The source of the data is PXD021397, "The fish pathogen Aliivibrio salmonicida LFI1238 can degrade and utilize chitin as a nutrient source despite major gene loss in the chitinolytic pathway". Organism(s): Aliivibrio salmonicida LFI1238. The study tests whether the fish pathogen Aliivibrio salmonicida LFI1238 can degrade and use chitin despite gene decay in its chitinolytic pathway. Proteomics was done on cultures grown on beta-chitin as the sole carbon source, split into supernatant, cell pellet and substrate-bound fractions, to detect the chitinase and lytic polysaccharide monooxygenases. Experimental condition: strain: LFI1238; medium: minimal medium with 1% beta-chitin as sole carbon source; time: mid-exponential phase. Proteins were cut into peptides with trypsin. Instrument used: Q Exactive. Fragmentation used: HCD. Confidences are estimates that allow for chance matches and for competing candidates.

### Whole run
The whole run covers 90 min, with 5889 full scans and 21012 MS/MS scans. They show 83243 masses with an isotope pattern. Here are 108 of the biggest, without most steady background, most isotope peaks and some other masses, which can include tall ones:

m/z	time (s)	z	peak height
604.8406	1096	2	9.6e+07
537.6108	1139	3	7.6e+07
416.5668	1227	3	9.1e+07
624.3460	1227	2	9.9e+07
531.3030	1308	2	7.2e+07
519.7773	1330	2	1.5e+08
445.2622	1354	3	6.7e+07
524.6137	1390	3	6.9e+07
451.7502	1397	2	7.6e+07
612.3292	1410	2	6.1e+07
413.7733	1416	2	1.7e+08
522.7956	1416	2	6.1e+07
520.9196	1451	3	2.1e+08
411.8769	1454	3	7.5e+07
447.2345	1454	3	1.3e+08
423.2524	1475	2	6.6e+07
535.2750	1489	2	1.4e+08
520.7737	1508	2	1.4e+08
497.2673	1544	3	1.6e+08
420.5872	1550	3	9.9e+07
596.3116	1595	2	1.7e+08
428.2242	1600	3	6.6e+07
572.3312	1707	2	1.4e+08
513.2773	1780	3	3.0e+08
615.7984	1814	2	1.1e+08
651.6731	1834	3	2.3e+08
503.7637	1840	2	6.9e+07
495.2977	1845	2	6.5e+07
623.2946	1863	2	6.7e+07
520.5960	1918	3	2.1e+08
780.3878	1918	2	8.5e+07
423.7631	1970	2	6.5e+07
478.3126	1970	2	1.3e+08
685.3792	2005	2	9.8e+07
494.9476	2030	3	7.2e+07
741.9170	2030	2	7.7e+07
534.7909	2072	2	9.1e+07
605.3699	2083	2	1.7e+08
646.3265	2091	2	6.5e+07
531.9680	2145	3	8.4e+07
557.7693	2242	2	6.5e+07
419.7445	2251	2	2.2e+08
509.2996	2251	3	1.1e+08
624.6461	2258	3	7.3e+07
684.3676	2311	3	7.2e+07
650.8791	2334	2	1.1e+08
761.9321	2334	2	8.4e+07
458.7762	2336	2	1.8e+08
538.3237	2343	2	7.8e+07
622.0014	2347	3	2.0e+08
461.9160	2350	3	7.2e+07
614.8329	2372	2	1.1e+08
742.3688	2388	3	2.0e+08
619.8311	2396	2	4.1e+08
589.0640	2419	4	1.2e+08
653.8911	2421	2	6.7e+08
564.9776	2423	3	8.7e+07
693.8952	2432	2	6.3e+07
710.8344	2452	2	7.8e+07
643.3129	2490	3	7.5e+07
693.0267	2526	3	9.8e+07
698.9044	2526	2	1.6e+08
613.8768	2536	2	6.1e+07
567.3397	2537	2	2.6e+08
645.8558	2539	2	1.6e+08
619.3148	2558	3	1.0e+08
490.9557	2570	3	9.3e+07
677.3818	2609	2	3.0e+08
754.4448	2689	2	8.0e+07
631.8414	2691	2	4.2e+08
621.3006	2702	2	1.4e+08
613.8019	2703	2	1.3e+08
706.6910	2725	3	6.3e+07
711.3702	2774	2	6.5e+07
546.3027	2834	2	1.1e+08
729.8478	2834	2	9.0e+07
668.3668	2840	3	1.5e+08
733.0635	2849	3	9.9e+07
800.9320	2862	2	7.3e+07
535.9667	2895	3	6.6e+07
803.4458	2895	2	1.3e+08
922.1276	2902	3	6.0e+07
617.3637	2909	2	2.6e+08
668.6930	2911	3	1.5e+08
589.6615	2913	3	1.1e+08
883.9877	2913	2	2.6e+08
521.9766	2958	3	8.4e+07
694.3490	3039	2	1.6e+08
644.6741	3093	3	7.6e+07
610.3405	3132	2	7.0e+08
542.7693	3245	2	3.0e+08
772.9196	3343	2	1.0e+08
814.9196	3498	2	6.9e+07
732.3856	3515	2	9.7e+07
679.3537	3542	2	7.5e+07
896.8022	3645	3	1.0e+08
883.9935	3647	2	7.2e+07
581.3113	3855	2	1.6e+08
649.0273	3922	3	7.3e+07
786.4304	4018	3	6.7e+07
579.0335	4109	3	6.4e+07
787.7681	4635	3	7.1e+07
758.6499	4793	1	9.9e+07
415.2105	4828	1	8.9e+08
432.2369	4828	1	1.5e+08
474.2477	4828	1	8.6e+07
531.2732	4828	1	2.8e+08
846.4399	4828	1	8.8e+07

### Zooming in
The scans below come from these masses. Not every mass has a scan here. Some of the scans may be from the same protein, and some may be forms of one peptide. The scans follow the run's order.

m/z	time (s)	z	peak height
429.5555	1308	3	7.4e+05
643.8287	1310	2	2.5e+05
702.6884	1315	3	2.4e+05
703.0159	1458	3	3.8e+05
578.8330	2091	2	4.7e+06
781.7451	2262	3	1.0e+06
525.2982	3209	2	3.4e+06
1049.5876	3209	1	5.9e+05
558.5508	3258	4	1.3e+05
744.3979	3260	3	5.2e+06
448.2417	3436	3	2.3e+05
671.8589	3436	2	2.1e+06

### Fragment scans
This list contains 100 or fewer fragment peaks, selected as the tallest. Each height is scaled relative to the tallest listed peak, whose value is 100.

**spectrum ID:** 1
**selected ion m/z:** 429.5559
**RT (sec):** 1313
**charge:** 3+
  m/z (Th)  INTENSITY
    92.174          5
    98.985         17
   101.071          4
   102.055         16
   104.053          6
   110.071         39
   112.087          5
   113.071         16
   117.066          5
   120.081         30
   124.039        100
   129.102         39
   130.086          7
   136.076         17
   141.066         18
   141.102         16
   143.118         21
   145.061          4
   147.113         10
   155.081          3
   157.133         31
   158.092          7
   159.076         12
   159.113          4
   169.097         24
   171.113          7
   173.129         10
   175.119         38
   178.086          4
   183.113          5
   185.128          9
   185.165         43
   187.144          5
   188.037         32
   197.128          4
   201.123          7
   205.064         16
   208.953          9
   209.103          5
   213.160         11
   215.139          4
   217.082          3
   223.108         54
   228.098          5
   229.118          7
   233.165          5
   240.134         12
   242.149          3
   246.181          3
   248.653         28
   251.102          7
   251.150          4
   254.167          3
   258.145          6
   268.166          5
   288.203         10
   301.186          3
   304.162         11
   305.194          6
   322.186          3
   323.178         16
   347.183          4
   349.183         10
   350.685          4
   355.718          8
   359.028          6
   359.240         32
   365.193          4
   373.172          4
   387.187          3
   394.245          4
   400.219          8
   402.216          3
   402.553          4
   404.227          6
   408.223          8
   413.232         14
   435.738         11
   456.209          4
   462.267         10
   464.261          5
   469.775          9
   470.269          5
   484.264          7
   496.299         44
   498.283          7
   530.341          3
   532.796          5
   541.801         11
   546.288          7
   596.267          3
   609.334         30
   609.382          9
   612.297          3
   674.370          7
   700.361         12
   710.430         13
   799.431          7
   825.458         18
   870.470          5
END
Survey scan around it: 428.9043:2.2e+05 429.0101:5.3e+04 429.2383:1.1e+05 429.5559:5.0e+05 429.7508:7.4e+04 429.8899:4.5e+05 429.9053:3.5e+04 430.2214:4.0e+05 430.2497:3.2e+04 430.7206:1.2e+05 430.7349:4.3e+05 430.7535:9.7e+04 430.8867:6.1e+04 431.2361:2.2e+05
Explained peaks: [(496.299, "y4"), (110.071, "Imm-H"), (175.119, "y1"), (359.240, "y3"), (248.653, "y4(2+)"), (825.458, "y7"), (141.066, "b2-CH4SO"), (205.064, "b2"), (413.232, "y7(2+)"), (710.430, "y6"), (240.134, "internal SGL-H2O"), (541.801, "y10(2+)"), (288.203, "y2"), (609.382, "y5"), (469.775, "y8(2+)"), (355.718, "y6(2+)"), (408.223, "parent-CH4SO(3+)"), (498.283, "y9(2+)"), (158.092, "y1-NH3"), (258.145, "internal SGL"), (305.194, "y5(2+)"), (404.227, "y7-H2O(2+)"), (104.053, "Imm-M"), (228.098, "b3-CH4SO"), (532.796, "y10-H2O(2+)"), (112.087, "Imm-R-NH3"), (373.172, "internal SGLD"), (322.186, "internal LHA"), (387.187, "internal GLDT")]
Best hit: GM[Oxidation]SGLDTLHALR, confident, 99%
Source protein: Nitrate/nitrite response regulator protein NarP (narP, B6EJS3)

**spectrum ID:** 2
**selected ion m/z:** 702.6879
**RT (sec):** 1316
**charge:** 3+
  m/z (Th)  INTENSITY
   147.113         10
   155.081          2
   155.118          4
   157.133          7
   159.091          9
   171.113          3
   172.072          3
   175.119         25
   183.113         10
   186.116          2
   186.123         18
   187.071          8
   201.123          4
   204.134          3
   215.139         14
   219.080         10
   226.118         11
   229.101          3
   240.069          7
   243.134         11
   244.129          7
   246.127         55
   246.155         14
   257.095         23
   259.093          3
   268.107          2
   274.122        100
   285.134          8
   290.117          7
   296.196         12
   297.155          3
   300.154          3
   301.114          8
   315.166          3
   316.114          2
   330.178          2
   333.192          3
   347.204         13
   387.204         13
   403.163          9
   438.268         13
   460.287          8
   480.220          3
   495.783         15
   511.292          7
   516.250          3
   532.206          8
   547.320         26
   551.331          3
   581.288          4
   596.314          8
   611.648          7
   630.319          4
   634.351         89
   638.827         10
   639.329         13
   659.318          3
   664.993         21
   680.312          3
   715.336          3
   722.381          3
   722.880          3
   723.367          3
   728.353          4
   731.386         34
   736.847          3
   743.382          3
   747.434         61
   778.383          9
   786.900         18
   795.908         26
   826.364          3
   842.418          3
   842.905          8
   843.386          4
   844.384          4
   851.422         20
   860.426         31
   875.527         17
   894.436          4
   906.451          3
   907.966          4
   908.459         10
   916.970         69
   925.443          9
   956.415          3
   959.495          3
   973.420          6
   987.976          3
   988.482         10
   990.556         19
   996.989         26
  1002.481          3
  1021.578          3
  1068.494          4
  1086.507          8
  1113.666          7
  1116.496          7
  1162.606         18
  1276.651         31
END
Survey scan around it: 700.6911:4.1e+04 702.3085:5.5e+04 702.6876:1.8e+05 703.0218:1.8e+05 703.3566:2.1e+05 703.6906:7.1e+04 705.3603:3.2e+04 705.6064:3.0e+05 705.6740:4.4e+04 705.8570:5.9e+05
Explained peaks: [(274.122, "b2"), (634.351, "y6"), (916.970, "y17(2+)"), (747.434, "y7"), (246.127, "a2"), (731.386, "y14(2+)"), (860.426, "y16(2+)"), (1276.651, "y12"), (547.320, "y5"), (996.989, "y18(2+)"), (795.908, "y15(2+)"), (175.119, "y1"), (664.993, "y18(3+)"), (851.422, "y16-H2O(2+)"), (990.556, "y9"), (186.123, "internal GK"), (1162.606, "y11"), (786.900, "y15-H2O(2+)"), (875.527, "y8"), (495.783, "y9(2+)"), (246.155, "y2"), (215.139, "internal LT"), (639.329, "y12(2+) isotope"), (347.204, "y3"), (438.268, "y8(2+)"), (387.204, "b3"), (243.134, "internal LE"), (638.827, "y12(2+)"), (908.459, "y17-NH3(2+)"), (183.113, "internal LS-H2O"), (403.163, "internal C[Carbamidomethyl]LE"), (187.071, "internal EG"), (532.206, "internal C[Carbamidomethyl]LEE"), (460.287, "y4"), (1116.496, "b10"), (611.648, "y17(3+)"), (244.129, "internal DK"), (201.123, "internal LS"), (907.966, "y17-H2O(2+)"), (630.319, "y12-NH3(2+)"), (516.250, "b4"), (297.155, "internal EGK-H2O"), (172.072, "internal NG"), (722.880, "y14-H2O(2+) isotope"), (315.166, "internal EGK"), (987.976, "y18-H2O(2+)"), (259.093, "internal EE"), (722.381, "y14-H2O(2+)"), (680.312, "b12(2+)"), (330.178, "y3-NH3"), (316.114, "internal EEG")]
Best hit: IC[Carbamidomethyl]LEEGKNGDDKLSSLTAR, confident, 99%
Source protein: Nitrate/nitrite response regulator protein NarP (narP, B6EJS3)

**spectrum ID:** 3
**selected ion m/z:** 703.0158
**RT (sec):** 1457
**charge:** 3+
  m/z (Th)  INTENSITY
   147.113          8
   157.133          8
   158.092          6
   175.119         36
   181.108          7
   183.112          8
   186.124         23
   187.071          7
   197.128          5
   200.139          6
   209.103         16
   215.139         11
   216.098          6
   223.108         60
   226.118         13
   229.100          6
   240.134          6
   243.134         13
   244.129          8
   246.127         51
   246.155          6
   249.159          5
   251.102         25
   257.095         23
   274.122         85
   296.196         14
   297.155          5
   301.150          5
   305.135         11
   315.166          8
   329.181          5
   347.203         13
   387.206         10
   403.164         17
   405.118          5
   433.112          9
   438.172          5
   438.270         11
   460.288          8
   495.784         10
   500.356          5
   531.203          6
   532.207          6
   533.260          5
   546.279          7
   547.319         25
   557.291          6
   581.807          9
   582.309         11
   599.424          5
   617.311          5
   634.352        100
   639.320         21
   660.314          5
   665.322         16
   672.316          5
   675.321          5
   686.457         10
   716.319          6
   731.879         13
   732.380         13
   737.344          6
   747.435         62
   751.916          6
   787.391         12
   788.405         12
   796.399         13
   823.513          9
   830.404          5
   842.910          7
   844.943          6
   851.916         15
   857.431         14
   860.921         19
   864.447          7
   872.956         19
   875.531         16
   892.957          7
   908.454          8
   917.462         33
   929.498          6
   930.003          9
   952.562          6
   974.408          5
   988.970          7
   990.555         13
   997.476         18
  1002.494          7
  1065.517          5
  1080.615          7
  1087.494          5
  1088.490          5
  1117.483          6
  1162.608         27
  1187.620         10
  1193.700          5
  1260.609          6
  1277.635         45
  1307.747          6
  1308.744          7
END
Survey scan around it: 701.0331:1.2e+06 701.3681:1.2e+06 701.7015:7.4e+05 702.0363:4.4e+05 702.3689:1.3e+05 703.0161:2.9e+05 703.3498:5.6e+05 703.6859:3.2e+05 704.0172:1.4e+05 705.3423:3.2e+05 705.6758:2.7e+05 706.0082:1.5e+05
Against scan 2, the neutral mass is about 0.98 Da heavier. Shared peaks include that scan's y5, y6, y7, y8, y8(2+), y9, y9(2+) and y11. Moved by the same mass, divided by the ion's charge: scan 2's b10 to 1117.483, y12 to 1277.635, y12(2+) to 639.320, y14(2+) to 731.879, y15(2+) to 796.399.
Explained peaks: [(634.352, "y6"), (274.122, "b2"), (747.435, "y7"), (246.127, "a2"), (1277.635, "y12"), (175.119, "y1"), (917.462, "y17(2+)"), (1162.608, "y11"), (547.319, "y5"), (186.124, "internal GK"), (639.320, "y12(2+)"), (860.921, "y16(2+)"), (997.476, "y18(2+)"), (403.164, "internal C[Carbamidomethyl]LE"), (665.322, "y18(3+)"), (875.531, "y8"), (851.916, "y16-H2O(2+)"), (732.380, "y14(2+) isotope"), (796.399, "y15(2+)"), (731.879, "y14(2+)"), (243.134, "internal LE"), (347.203, "y3"), (990.555, "y9"), (787.391, "y15-H2O(2+)"), (215.139, "internal LT"), (582.309, "y11(2+) isotope"), (438.270, "y8(2+)"), (495.784, "y9(2+)"), (387.206, "b3"), (581.807, "y11(2+)"), (244.129, "internal KN[Deamidated]"), (460.288, "y4"), (315.166, "internal EGK"), (908.454, "y17-H2O(2+)"), (988.970, "y18-NH3(2+)"), (187.071, "internal EG"), (1260.609, "y12-NH3"), (1117.483, "b10"), (246.155, "y2"), (532.207, "internal C[Carbamidomethyl]LEE"), (737.344, "b13(2+)"), (158.092, "y1-NH3"), (301.150, "internal GKN[Deamidated]"), (830.404, "b7"), (197.128, "internal LT-H2O"), (297.155, "internal EGK-H2O")]
Best hit: IC[Carbamidomethyl]LEEGKN[Deamidated]GDDKLSSLTAR, confident, 99%
Source protein: Nitrate/nitrite response regulator protein NarP (narP, B6EJS3)

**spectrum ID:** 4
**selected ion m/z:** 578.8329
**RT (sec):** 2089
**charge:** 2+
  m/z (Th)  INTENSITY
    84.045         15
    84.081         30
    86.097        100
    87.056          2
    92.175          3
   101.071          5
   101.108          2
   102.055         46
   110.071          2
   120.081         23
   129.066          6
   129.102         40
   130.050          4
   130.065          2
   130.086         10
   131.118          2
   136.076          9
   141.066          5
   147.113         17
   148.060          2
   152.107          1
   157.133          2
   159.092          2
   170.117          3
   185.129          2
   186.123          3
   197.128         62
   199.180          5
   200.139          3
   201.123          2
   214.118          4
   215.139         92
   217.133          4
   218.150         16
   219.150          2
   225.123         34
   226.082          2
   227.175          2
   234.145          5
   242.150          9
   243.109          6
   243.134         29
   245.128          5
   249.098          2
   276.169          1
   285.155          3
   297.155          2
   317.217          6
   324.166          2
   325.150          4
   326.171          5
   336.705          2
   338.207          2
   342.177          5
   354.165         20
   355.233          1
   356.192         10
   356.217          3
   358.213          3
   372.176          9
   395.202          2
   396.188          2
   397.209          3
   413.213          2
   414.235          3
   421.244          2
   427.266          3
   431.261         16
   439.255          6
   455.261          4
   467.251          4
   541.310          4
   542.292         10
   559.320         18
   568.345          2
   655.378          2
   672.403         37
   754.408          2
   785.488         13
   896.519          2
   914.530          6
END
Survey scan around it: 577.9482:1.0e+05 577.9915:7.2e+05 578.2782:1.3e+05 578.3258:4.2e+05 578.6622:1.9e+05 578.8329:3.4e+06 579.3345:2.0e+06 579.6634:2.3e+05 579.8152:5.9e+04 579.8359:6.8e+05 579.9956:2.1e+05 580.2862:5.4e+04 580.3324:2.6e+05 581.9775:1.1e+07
Explained peaks: [(86.097, "Imm-L/I"), (215.139, "a2"), (102.055, "a1"), (129.102, "y1-H2O"), (672.403, "y6"), (225.123, "b2-H2O"), (84.081, "Imm-K-NH3"), (243.134, "b2"), (354.165, "b3-H2O"), (559.320, "y5"), (147.113, "y1"), (218.150, "y2"), (431.261, "y4"), (84.045, "Imm-E-H2O"), (785.488, "y7"), (130.086, "y1-NH3"), (542.292, "y5-NH3"), (356.192, "internal LQN"), (372.176, "b3"), (242.150, "internal LQ"), (317.217, "y3"), (243.109, "internal QN"), (914.530, "y8"), (101.071, "Imm-Q"), (342.177, "internal QNV"), (199.180, "internal IL-CO"), (455.261, "internal LQNV"), (214.118, "internal NV"), (467.251, "b4-H2O"), (356.217, "internal LEI"), (285.155, "internal NVA"), (200.139, "y2-H2O"), (186.123, "internal NV-CO"), (414.235, "y4-NH3"), (227.175, "internal IL"), (201.123, "y2-NH3"), (87.056, "Imm-N"), (336.705, "y6(2+)"), (338.207, "internal LEI-H2O"), (896.519, "y8-H2O"), (101.108, "Imm-K"), (413.213, "internal QNVA"), (655.378, "y6-NH3"), (355.233, "internal ILQ")]
Best hit: ELEILQNVAK, confident, 99%
Source protein: Nitrate/nitrite response regulator protein NarP (narP, B6EJS3)

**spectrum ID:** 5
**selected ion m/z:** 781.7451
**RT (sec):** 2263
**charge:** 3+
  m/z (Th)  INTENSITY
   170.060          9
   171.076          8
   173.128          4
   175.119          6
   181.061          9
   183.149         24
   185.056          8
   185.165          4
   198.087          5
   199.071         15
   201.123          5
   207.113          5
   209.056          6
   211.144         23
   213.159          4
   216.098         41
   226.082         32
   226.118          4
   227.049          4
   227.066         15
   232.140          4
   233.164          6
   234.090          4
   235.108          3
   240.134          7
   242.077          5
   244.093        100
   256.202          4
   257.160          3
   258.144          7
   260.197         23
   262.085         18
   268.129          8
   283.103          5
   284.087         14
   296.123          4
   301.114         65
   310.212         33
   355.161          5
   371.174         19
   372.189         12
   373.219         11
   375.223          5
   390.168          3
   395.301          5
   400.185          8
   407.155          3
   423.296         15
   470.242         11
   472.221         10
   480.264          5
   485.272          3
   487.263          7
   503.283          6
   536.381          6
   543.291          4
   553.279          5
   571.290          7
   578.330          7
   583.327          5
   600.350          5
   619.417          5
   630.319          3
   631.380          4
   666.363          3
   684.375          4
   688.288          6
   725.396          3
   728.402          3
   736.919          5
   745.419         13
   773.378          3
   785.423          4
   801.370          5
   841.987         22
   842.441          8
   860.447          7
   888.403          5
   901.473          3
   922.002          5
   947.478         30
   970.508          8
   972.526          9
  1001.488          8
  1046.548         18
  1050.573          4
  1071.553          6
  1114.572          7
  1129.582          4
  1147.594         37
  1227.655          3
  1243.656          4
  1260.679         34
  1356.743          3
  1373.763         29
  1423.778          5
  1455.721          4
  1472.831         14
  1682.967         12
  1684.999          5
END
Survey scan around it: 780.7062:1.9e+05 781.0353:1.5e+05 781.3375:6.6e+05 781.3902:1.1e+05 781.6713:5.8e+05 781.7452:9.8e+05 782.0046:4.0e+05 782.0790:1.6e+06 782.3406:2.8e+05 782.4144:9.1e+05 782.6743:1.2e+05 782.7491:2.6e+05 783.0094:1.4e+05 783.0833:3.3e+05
Explained peaks: [(244.093, "b2"), (301.114, "b3"), (216.098, "a2"), (1147.594, "y10"), (1260.679, "y11"), (310.212, "internal PIV"), (226.082, "b2-H2O"), (947.478, "y8"), (1373.763, "y12"), (183.149, "internal PI-CO"), (260.197, "y2"), (211.144, "internal PI"), (841.987, "y15(2+)"), (371.174, "internal C[Carbamidomethyl]PI"), (1046.548, "y9"), (262.085, "internal TC[Carbamidomethyl]"), (423.296, "internal PIVI"), (227.066, "b2-NH3"), (284.087, "b3-NH3"), (1472.831, "y13"), (745.419, "y6"), (1682.967, "y15"), (372.189, "a4"), (470.242, "internal C[Carbamidomethyl]PIV"), (472.221, "internal TC[Carbamidomethyl]PI"), (972.526, "y17(2+)"), (400.185, "b4"), (842.441, "y7-H2O"), (860.447, "y7"), (258.144, "internal GVT"), (240.134, "internal GVT-H2O"), (503.283, "y4"), (536.381, "internal PIVIL"), (922.002, "y16(2+)"), (201.123, "internal VT"), (375.223, "y3"), (283.103, "b3-H2O"), (736.919, "y13(2+)"), (173.128, "internal VT-CO"), (185.165, "internal IV-CO"), (213.159, "internal IV"), (631.380, "y5"), (1243.656, "y11-NH3"), (234.090, "internal TC[Carbamidomethyl]-CO"), (1050.573, "y19(2+)"), (1129.582, "y10-H2O"), (485.272, "y4-H2O"), (1356.743, "y12-NH3"), (257.160, "internal KQ")]
Best hit: NEGVTC[Carbamidomethyl]PIVILTVSDNKQDIK, confident, 99%
Source protein: Nitrate/nitrite response regulator protein NarP (narP, B6EJS3)

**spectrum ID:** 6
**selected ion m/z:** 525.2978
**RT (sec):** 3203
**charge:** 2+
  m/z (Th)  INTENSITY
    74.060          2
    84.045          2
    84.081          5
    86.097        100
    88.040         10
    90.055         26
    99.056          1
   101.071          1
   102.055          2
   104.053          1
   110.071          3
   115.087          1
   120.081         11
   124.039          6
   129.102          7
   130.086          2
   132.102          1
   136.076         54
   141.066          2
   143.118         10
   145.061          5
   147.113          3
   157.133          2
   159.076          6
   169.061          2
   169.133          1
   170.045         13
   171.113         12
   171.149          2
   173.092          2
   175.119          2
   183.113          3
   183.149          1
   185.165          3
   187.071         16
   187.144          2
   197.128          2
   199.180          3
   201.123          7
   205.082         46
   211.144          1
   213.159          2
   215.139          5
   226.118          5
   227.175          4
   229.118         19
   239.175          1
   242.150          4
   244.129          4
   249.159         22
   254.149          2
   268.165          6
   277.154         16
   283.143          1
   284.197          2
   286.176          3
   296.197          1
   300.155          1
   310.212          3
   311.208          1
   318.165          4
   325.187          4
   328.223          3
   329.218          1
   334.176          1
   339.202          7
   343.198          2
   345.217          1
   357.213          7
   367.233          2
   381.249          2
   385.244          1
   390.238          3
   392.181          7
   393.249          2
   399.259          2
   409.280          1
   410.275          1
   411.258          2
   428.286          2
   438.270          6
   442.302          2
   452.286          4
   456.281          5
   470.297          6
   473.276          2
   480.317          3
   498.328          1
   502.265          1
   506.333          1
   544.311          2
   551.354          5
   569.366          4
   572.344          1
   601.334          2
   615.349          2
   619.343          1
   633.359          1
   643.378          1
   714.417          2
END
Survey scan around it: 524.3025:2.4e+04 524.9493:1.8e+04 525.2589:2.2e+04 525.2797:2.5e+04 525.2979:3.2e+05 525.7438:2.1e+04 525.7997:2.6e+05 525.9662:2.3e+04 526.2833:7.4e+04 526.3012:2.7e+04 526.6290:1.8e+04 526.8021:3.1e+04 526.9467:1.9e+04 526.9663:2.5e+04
Explained peaks: [(86.097, "Imm-L/I"), (136.076, "Imm-Y"), (205.082, "y2"), (90.055, "y1"), (249.159, "internal LY-CO"), (229.118, "internal LD"), (187.071, "y2-H2O"), (277.154, "internal LY"), (171.113, "b2"), (143.118, "a2"), (88.040, "Imm-D"), (357.213, "internal AATL"), (201.123, "internal LD-CO"), (392.181, "internal YLD"), (438.270, "b5-H2O"), (268.165, "internal ATL-H2O"), (226.118, "internal AAT-H2O"), (215.139, "internal TL"), (456.281, "b5"), (551.354, "b6-H2O"), (227.175, "internal LL"), (325.187, "b4-H2O"), (244.129, "internal AAT"), (242.150, "b3"), (569.366, "b6"), (318.165, "y3"), (390.238, "internal LLY"), (310.212, "internal TLL-H2O"), (328.223, "internal TLL"), (199.180, "internal LL-CO"), (286.176, "internal ATL"), (343.198, "b4"), (173.092, "internal AT"), (197.128, "internal TL-H2O"), (187.144, "internal TL-CO"), (399.259, "internal ATLL"), (74.060, "Imm-T"), (428.286, "a5"), (714.417, "b7-H2O"), (300.155, "y3-H2O")]
Best hit: VAATLLYLDA, confident, 99%
Source protein: Nitrate/nitrite response regulator protein NarP (narP, B6EJS3)

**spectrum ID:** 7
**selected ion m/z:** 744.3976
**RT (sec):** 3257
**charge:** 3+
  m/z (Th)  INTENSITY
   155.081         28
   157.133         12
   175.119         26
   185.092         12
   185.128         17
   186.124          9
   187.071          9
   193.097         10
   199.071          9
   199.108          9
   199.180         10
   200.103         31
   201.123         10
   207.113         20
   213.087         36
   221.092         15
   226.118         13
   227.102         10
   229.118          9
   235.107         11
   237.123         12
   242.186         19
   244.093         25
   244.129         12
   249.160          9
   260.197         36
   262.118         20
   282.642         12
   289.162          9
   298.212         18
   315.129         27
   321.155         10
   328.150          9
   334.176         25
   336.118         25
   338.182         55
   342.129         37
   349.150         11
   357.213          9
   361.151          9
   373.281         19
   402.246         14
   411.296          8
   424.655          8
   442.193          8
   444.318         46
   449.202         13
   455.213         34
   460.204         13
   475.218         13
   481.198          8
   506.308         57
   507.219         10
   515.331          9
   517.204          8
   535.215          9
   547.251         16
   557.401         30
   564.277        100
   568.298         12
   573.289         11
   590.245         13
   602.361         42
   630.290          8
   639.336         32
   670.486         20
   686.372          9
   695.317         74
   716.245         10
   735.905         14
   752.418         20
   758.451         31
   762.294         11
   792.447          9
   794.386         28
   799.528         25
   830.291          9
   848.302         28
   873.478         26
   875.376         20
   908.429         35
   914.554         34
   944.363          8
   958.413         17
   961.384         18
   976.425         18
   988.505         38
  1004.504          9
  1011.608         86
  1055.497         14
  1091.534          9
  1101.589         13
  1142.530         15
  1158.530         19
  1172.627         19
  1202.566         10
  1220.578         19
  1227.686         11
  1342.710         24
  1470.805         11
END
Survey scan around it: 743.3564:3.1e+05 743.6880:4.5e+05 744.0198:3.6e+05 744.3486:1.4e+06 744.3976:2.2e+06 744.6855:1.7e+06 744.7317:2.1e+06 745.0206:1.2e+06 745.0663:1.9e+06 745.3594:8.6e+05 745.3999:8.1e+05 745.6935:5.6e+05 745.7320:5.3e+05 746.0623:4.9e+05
Explained peaks: [(1011.608, "y9"), (506.308, "y9(2+)"), (444.318, "y4"), (342.129, "internal EPD"), (260.197, "y2"), (914.554, "y8"), (455.213, "internal PDEL"), (639.336, "internal PDELIA"), (200.103, "b3"), (557.401, "y5"), (315.129, "b4"), (336.118, "internal DGY"), (334.176, "internal GYL"), (244.093, "internal GAD"), (799.528, "y7"), (1342.710, "y12"), (670.486, "y6"), (373.281, "y3"), (242.186, "y2-H2O"), (1220.578, "b12"), (298.212, "internal LIA"), (735.905, "y13(2+)"), (449.202, "internal DGYL"), (460.204, "internal KDSE"), (568.298, "internal PDELI"), (1227.686, "y11"), (1470.805, "y13"), (1202.566, "b12-H2O"), (507.219, "a6"), (1091.534, "b11"), (535.215, "b6"), (1004.504, "b10"), (357.213, "internal LKD"), (792.447, "y14(2+)"), (517.204, "b6-H2O"), (630.290, "b7-H2O"), (411.296, "internal LIAL")]
Best hit: AGADGYLLKDSEPDELIALLK, confident, 99%
Source protein: Nitrate/nitrite response regulator protein NarP (narP, B6EJS3)

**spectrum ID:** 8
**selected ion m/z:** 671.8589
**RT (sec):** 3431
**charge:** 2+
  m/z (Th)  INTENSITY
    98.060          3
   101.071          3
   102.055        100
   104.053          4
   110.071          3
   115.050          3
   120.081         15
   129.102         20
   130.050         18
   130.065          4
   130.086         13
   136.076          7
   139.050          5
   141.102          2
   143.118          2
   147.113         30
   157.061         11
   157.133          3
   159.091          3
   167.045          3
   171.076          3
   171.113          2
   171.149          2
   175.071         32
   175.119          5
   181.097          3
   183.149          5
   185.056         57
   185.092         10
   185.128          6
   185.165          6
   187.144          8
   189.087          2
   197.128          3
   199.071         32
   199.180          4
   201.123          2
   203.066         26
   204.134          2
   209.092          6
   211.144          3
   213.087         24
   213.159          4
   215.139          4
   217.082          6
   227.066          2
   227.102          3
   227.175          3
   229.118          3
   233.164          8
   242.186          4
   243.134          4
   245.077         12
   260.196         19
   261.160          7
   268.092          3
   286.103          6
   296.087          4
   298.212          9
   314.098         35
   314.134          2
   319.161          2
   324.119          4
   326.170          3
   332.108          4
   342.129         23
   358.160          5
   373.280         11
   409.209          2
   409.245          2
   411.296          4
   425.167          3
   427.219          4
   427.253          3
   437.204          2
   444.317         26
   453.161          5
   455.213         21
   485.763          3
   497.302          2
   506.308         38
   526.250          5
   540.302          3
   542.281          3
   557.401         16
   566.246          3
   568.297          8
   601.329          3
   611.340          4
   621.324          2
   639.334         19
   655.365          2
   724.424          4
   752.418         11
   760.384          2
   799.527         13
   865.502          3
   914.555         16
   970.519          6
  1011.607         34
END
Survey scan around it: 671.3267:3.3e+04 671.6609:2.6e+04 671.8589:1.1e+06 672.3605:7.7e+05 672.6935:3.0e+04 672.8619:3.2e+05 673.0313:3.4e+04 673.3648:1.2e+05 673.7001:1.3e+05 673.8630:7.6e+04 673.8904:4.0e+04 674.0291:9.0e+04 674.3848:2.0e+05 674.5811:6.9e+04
Compared with scan 7, the neutral mass is about 888.47 Da lighter. Shared peaks include that scan's y2, y3, y4, y5, y7, y8, y9 and y9(2+). Shifted by that mass: scan 7's b11 to 203.066 (b2 here), b12 to 332.108 (b3 here).
Explained peaks: [(102.055, "Imm-E"), (185.056, "b2-H2O"), (506.308, "y9(2+)"), (314.098, "b3-H2O"), (1011.607, "y9"), (175.071, "a2"), (147.113, "y1"), (444.317, "y4"), (203.066, "b2"), (342.129, "internal EPD"), (455.213, "internal PDEL"), (129.102, "y1-H2O"), (260.196, "y2"), (639.334, "internal PDELIA"), (914.555, "y8"), (557.401, "y5"), (130.086, "y1-NH3"), (799.527, "y7"), (373.280, "y3"), (298.212, "internal LIA"), (568.297, "internal PDELI"), (358.160, "internal DEL"), (242.186, "y2-H2O"), (411.296, "internal LIAL"), (332.108, "b3"), (324.119, "internal EPD-H2O"), (427.253, "internal ELIA"), (314.134, "internal SEP"), (497.302, "y9-H2O(2+)")]
Best hit: DSEPDELIALLK, confident, 99%
Source protein: Nitrate/nitrite response regulator protein NarP (narP, B6EJS3)

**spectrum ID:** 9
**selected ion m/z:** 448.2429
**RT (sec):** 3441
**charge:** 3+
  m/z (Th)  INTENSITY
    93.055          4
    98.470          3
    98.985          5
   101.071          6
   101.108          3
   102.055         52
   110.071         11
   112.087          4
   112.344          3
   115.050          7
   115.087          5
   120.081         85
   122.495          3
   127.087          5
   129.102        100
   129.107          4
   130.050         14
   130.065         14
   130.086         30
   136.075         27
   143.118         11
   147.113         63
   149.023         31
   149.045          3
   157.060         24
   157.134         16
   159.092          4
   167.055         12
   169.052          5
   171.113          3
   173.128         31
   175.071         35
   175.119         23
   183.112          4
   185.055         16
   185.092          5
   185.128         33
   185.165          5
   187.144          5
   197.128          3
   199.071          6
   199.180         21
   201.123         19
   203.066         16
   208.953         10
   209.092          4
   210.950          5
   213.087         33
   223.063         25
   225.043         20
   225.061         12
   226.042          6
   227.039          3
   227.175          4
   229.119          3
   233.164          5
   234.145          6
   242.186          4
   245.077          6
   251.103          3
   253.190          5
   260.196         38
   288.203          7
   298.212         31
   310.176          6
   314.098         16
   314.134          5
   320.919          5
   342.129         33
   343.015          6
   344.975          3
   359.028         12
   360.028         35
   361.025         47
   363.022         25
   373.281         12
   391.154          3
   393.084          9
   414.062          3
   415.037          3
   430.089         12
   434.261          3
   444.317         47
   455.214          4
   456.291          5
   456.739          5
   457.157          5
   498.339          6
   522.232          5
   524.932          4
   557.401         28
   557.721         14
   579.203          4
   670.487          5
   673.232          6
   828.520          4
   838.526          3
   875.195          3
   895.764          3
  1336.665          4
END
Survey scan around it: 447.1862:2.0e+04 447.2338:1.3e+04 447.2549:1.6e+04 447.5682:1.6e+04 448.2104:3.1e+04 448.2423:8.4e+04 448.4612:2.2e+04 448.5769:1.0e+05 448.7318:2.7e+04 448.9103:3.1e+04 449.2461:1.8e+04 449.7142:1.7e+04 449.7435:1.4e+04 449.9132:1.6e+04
Same neutral mass as scan 8, at another charge and at about the same time. Shared peaks include that scan's b2, y1, y2, y3, y4 and y5.
Explained peaks: [(129.102, "y1-H2O"), (147.113, "y1"), (102.055, "Imm-E"), (444.317, "y4"), (260.196, "y2"), (175.071, "a2"), (342.129, "internal EPD"), (298.212, "internal LIA"), (130.086, "y1-NH3"), (557.401, "y5"), (203.066, "b2"), (314.098, "b3-H2O"), (185.055, "b2-H2O"), (373.281, "y3"), (673.232, "b6"), (670.487, "y6"), (187.144, "y3(2+)"), (314.134, "internal SEP"), (242.186, "y2-H2O"), (455.214, "internal PDEL"), (101.108, "Imm-K")]
Best hit: DSEPDELIALLK, confident, 99%
Source protein: Nitrate/nitrite response regulator protein NarP (narP, B6EJS3)

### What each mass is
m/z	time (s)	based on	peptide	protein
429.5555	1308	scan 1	GM[Oxidation]SGLDTLHALR	narP
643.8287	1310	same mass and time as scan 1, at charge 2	GM[Oxidation]SGLDTLHALR	narP
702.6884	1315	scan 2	IC[Carbamidomethyl]LEEGKNGDDKLSSLTAR	narP
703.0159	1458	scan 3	IC[Carbamidomethyl]LEEGKN[Deamidated]GDDKLSSLTAR	narP
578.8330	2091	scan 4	ELEILQNVAK	narP
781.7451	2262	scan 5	NEGVTC[Carbamidomethyl]PIVILTVSDNKQDIK	narP
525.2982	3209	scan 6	VAATLLYLDA	narP
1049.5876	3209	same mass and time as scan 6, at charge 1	VAATLLYLDA	narP
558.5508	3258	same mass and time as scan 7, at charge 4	AGADGYLLKDSEPDELIALLK	narP
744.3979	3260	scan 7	AGADGYLLKDSEPDELIALLK	narP
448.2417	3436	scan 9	DSEPDELIALLK	narP
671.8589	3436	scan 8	DSEPDELIALLK	narP

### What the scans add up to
- Scans 1, 2, 3, 4, 5, 6, 7, 8 and 9: 7 peptides of Nitrate/nitrite response regulator protein NarP (narP, B6EJS3). These scans cover residues 59-91, 96-116, 131-159 and 194-203 of its 203 residues.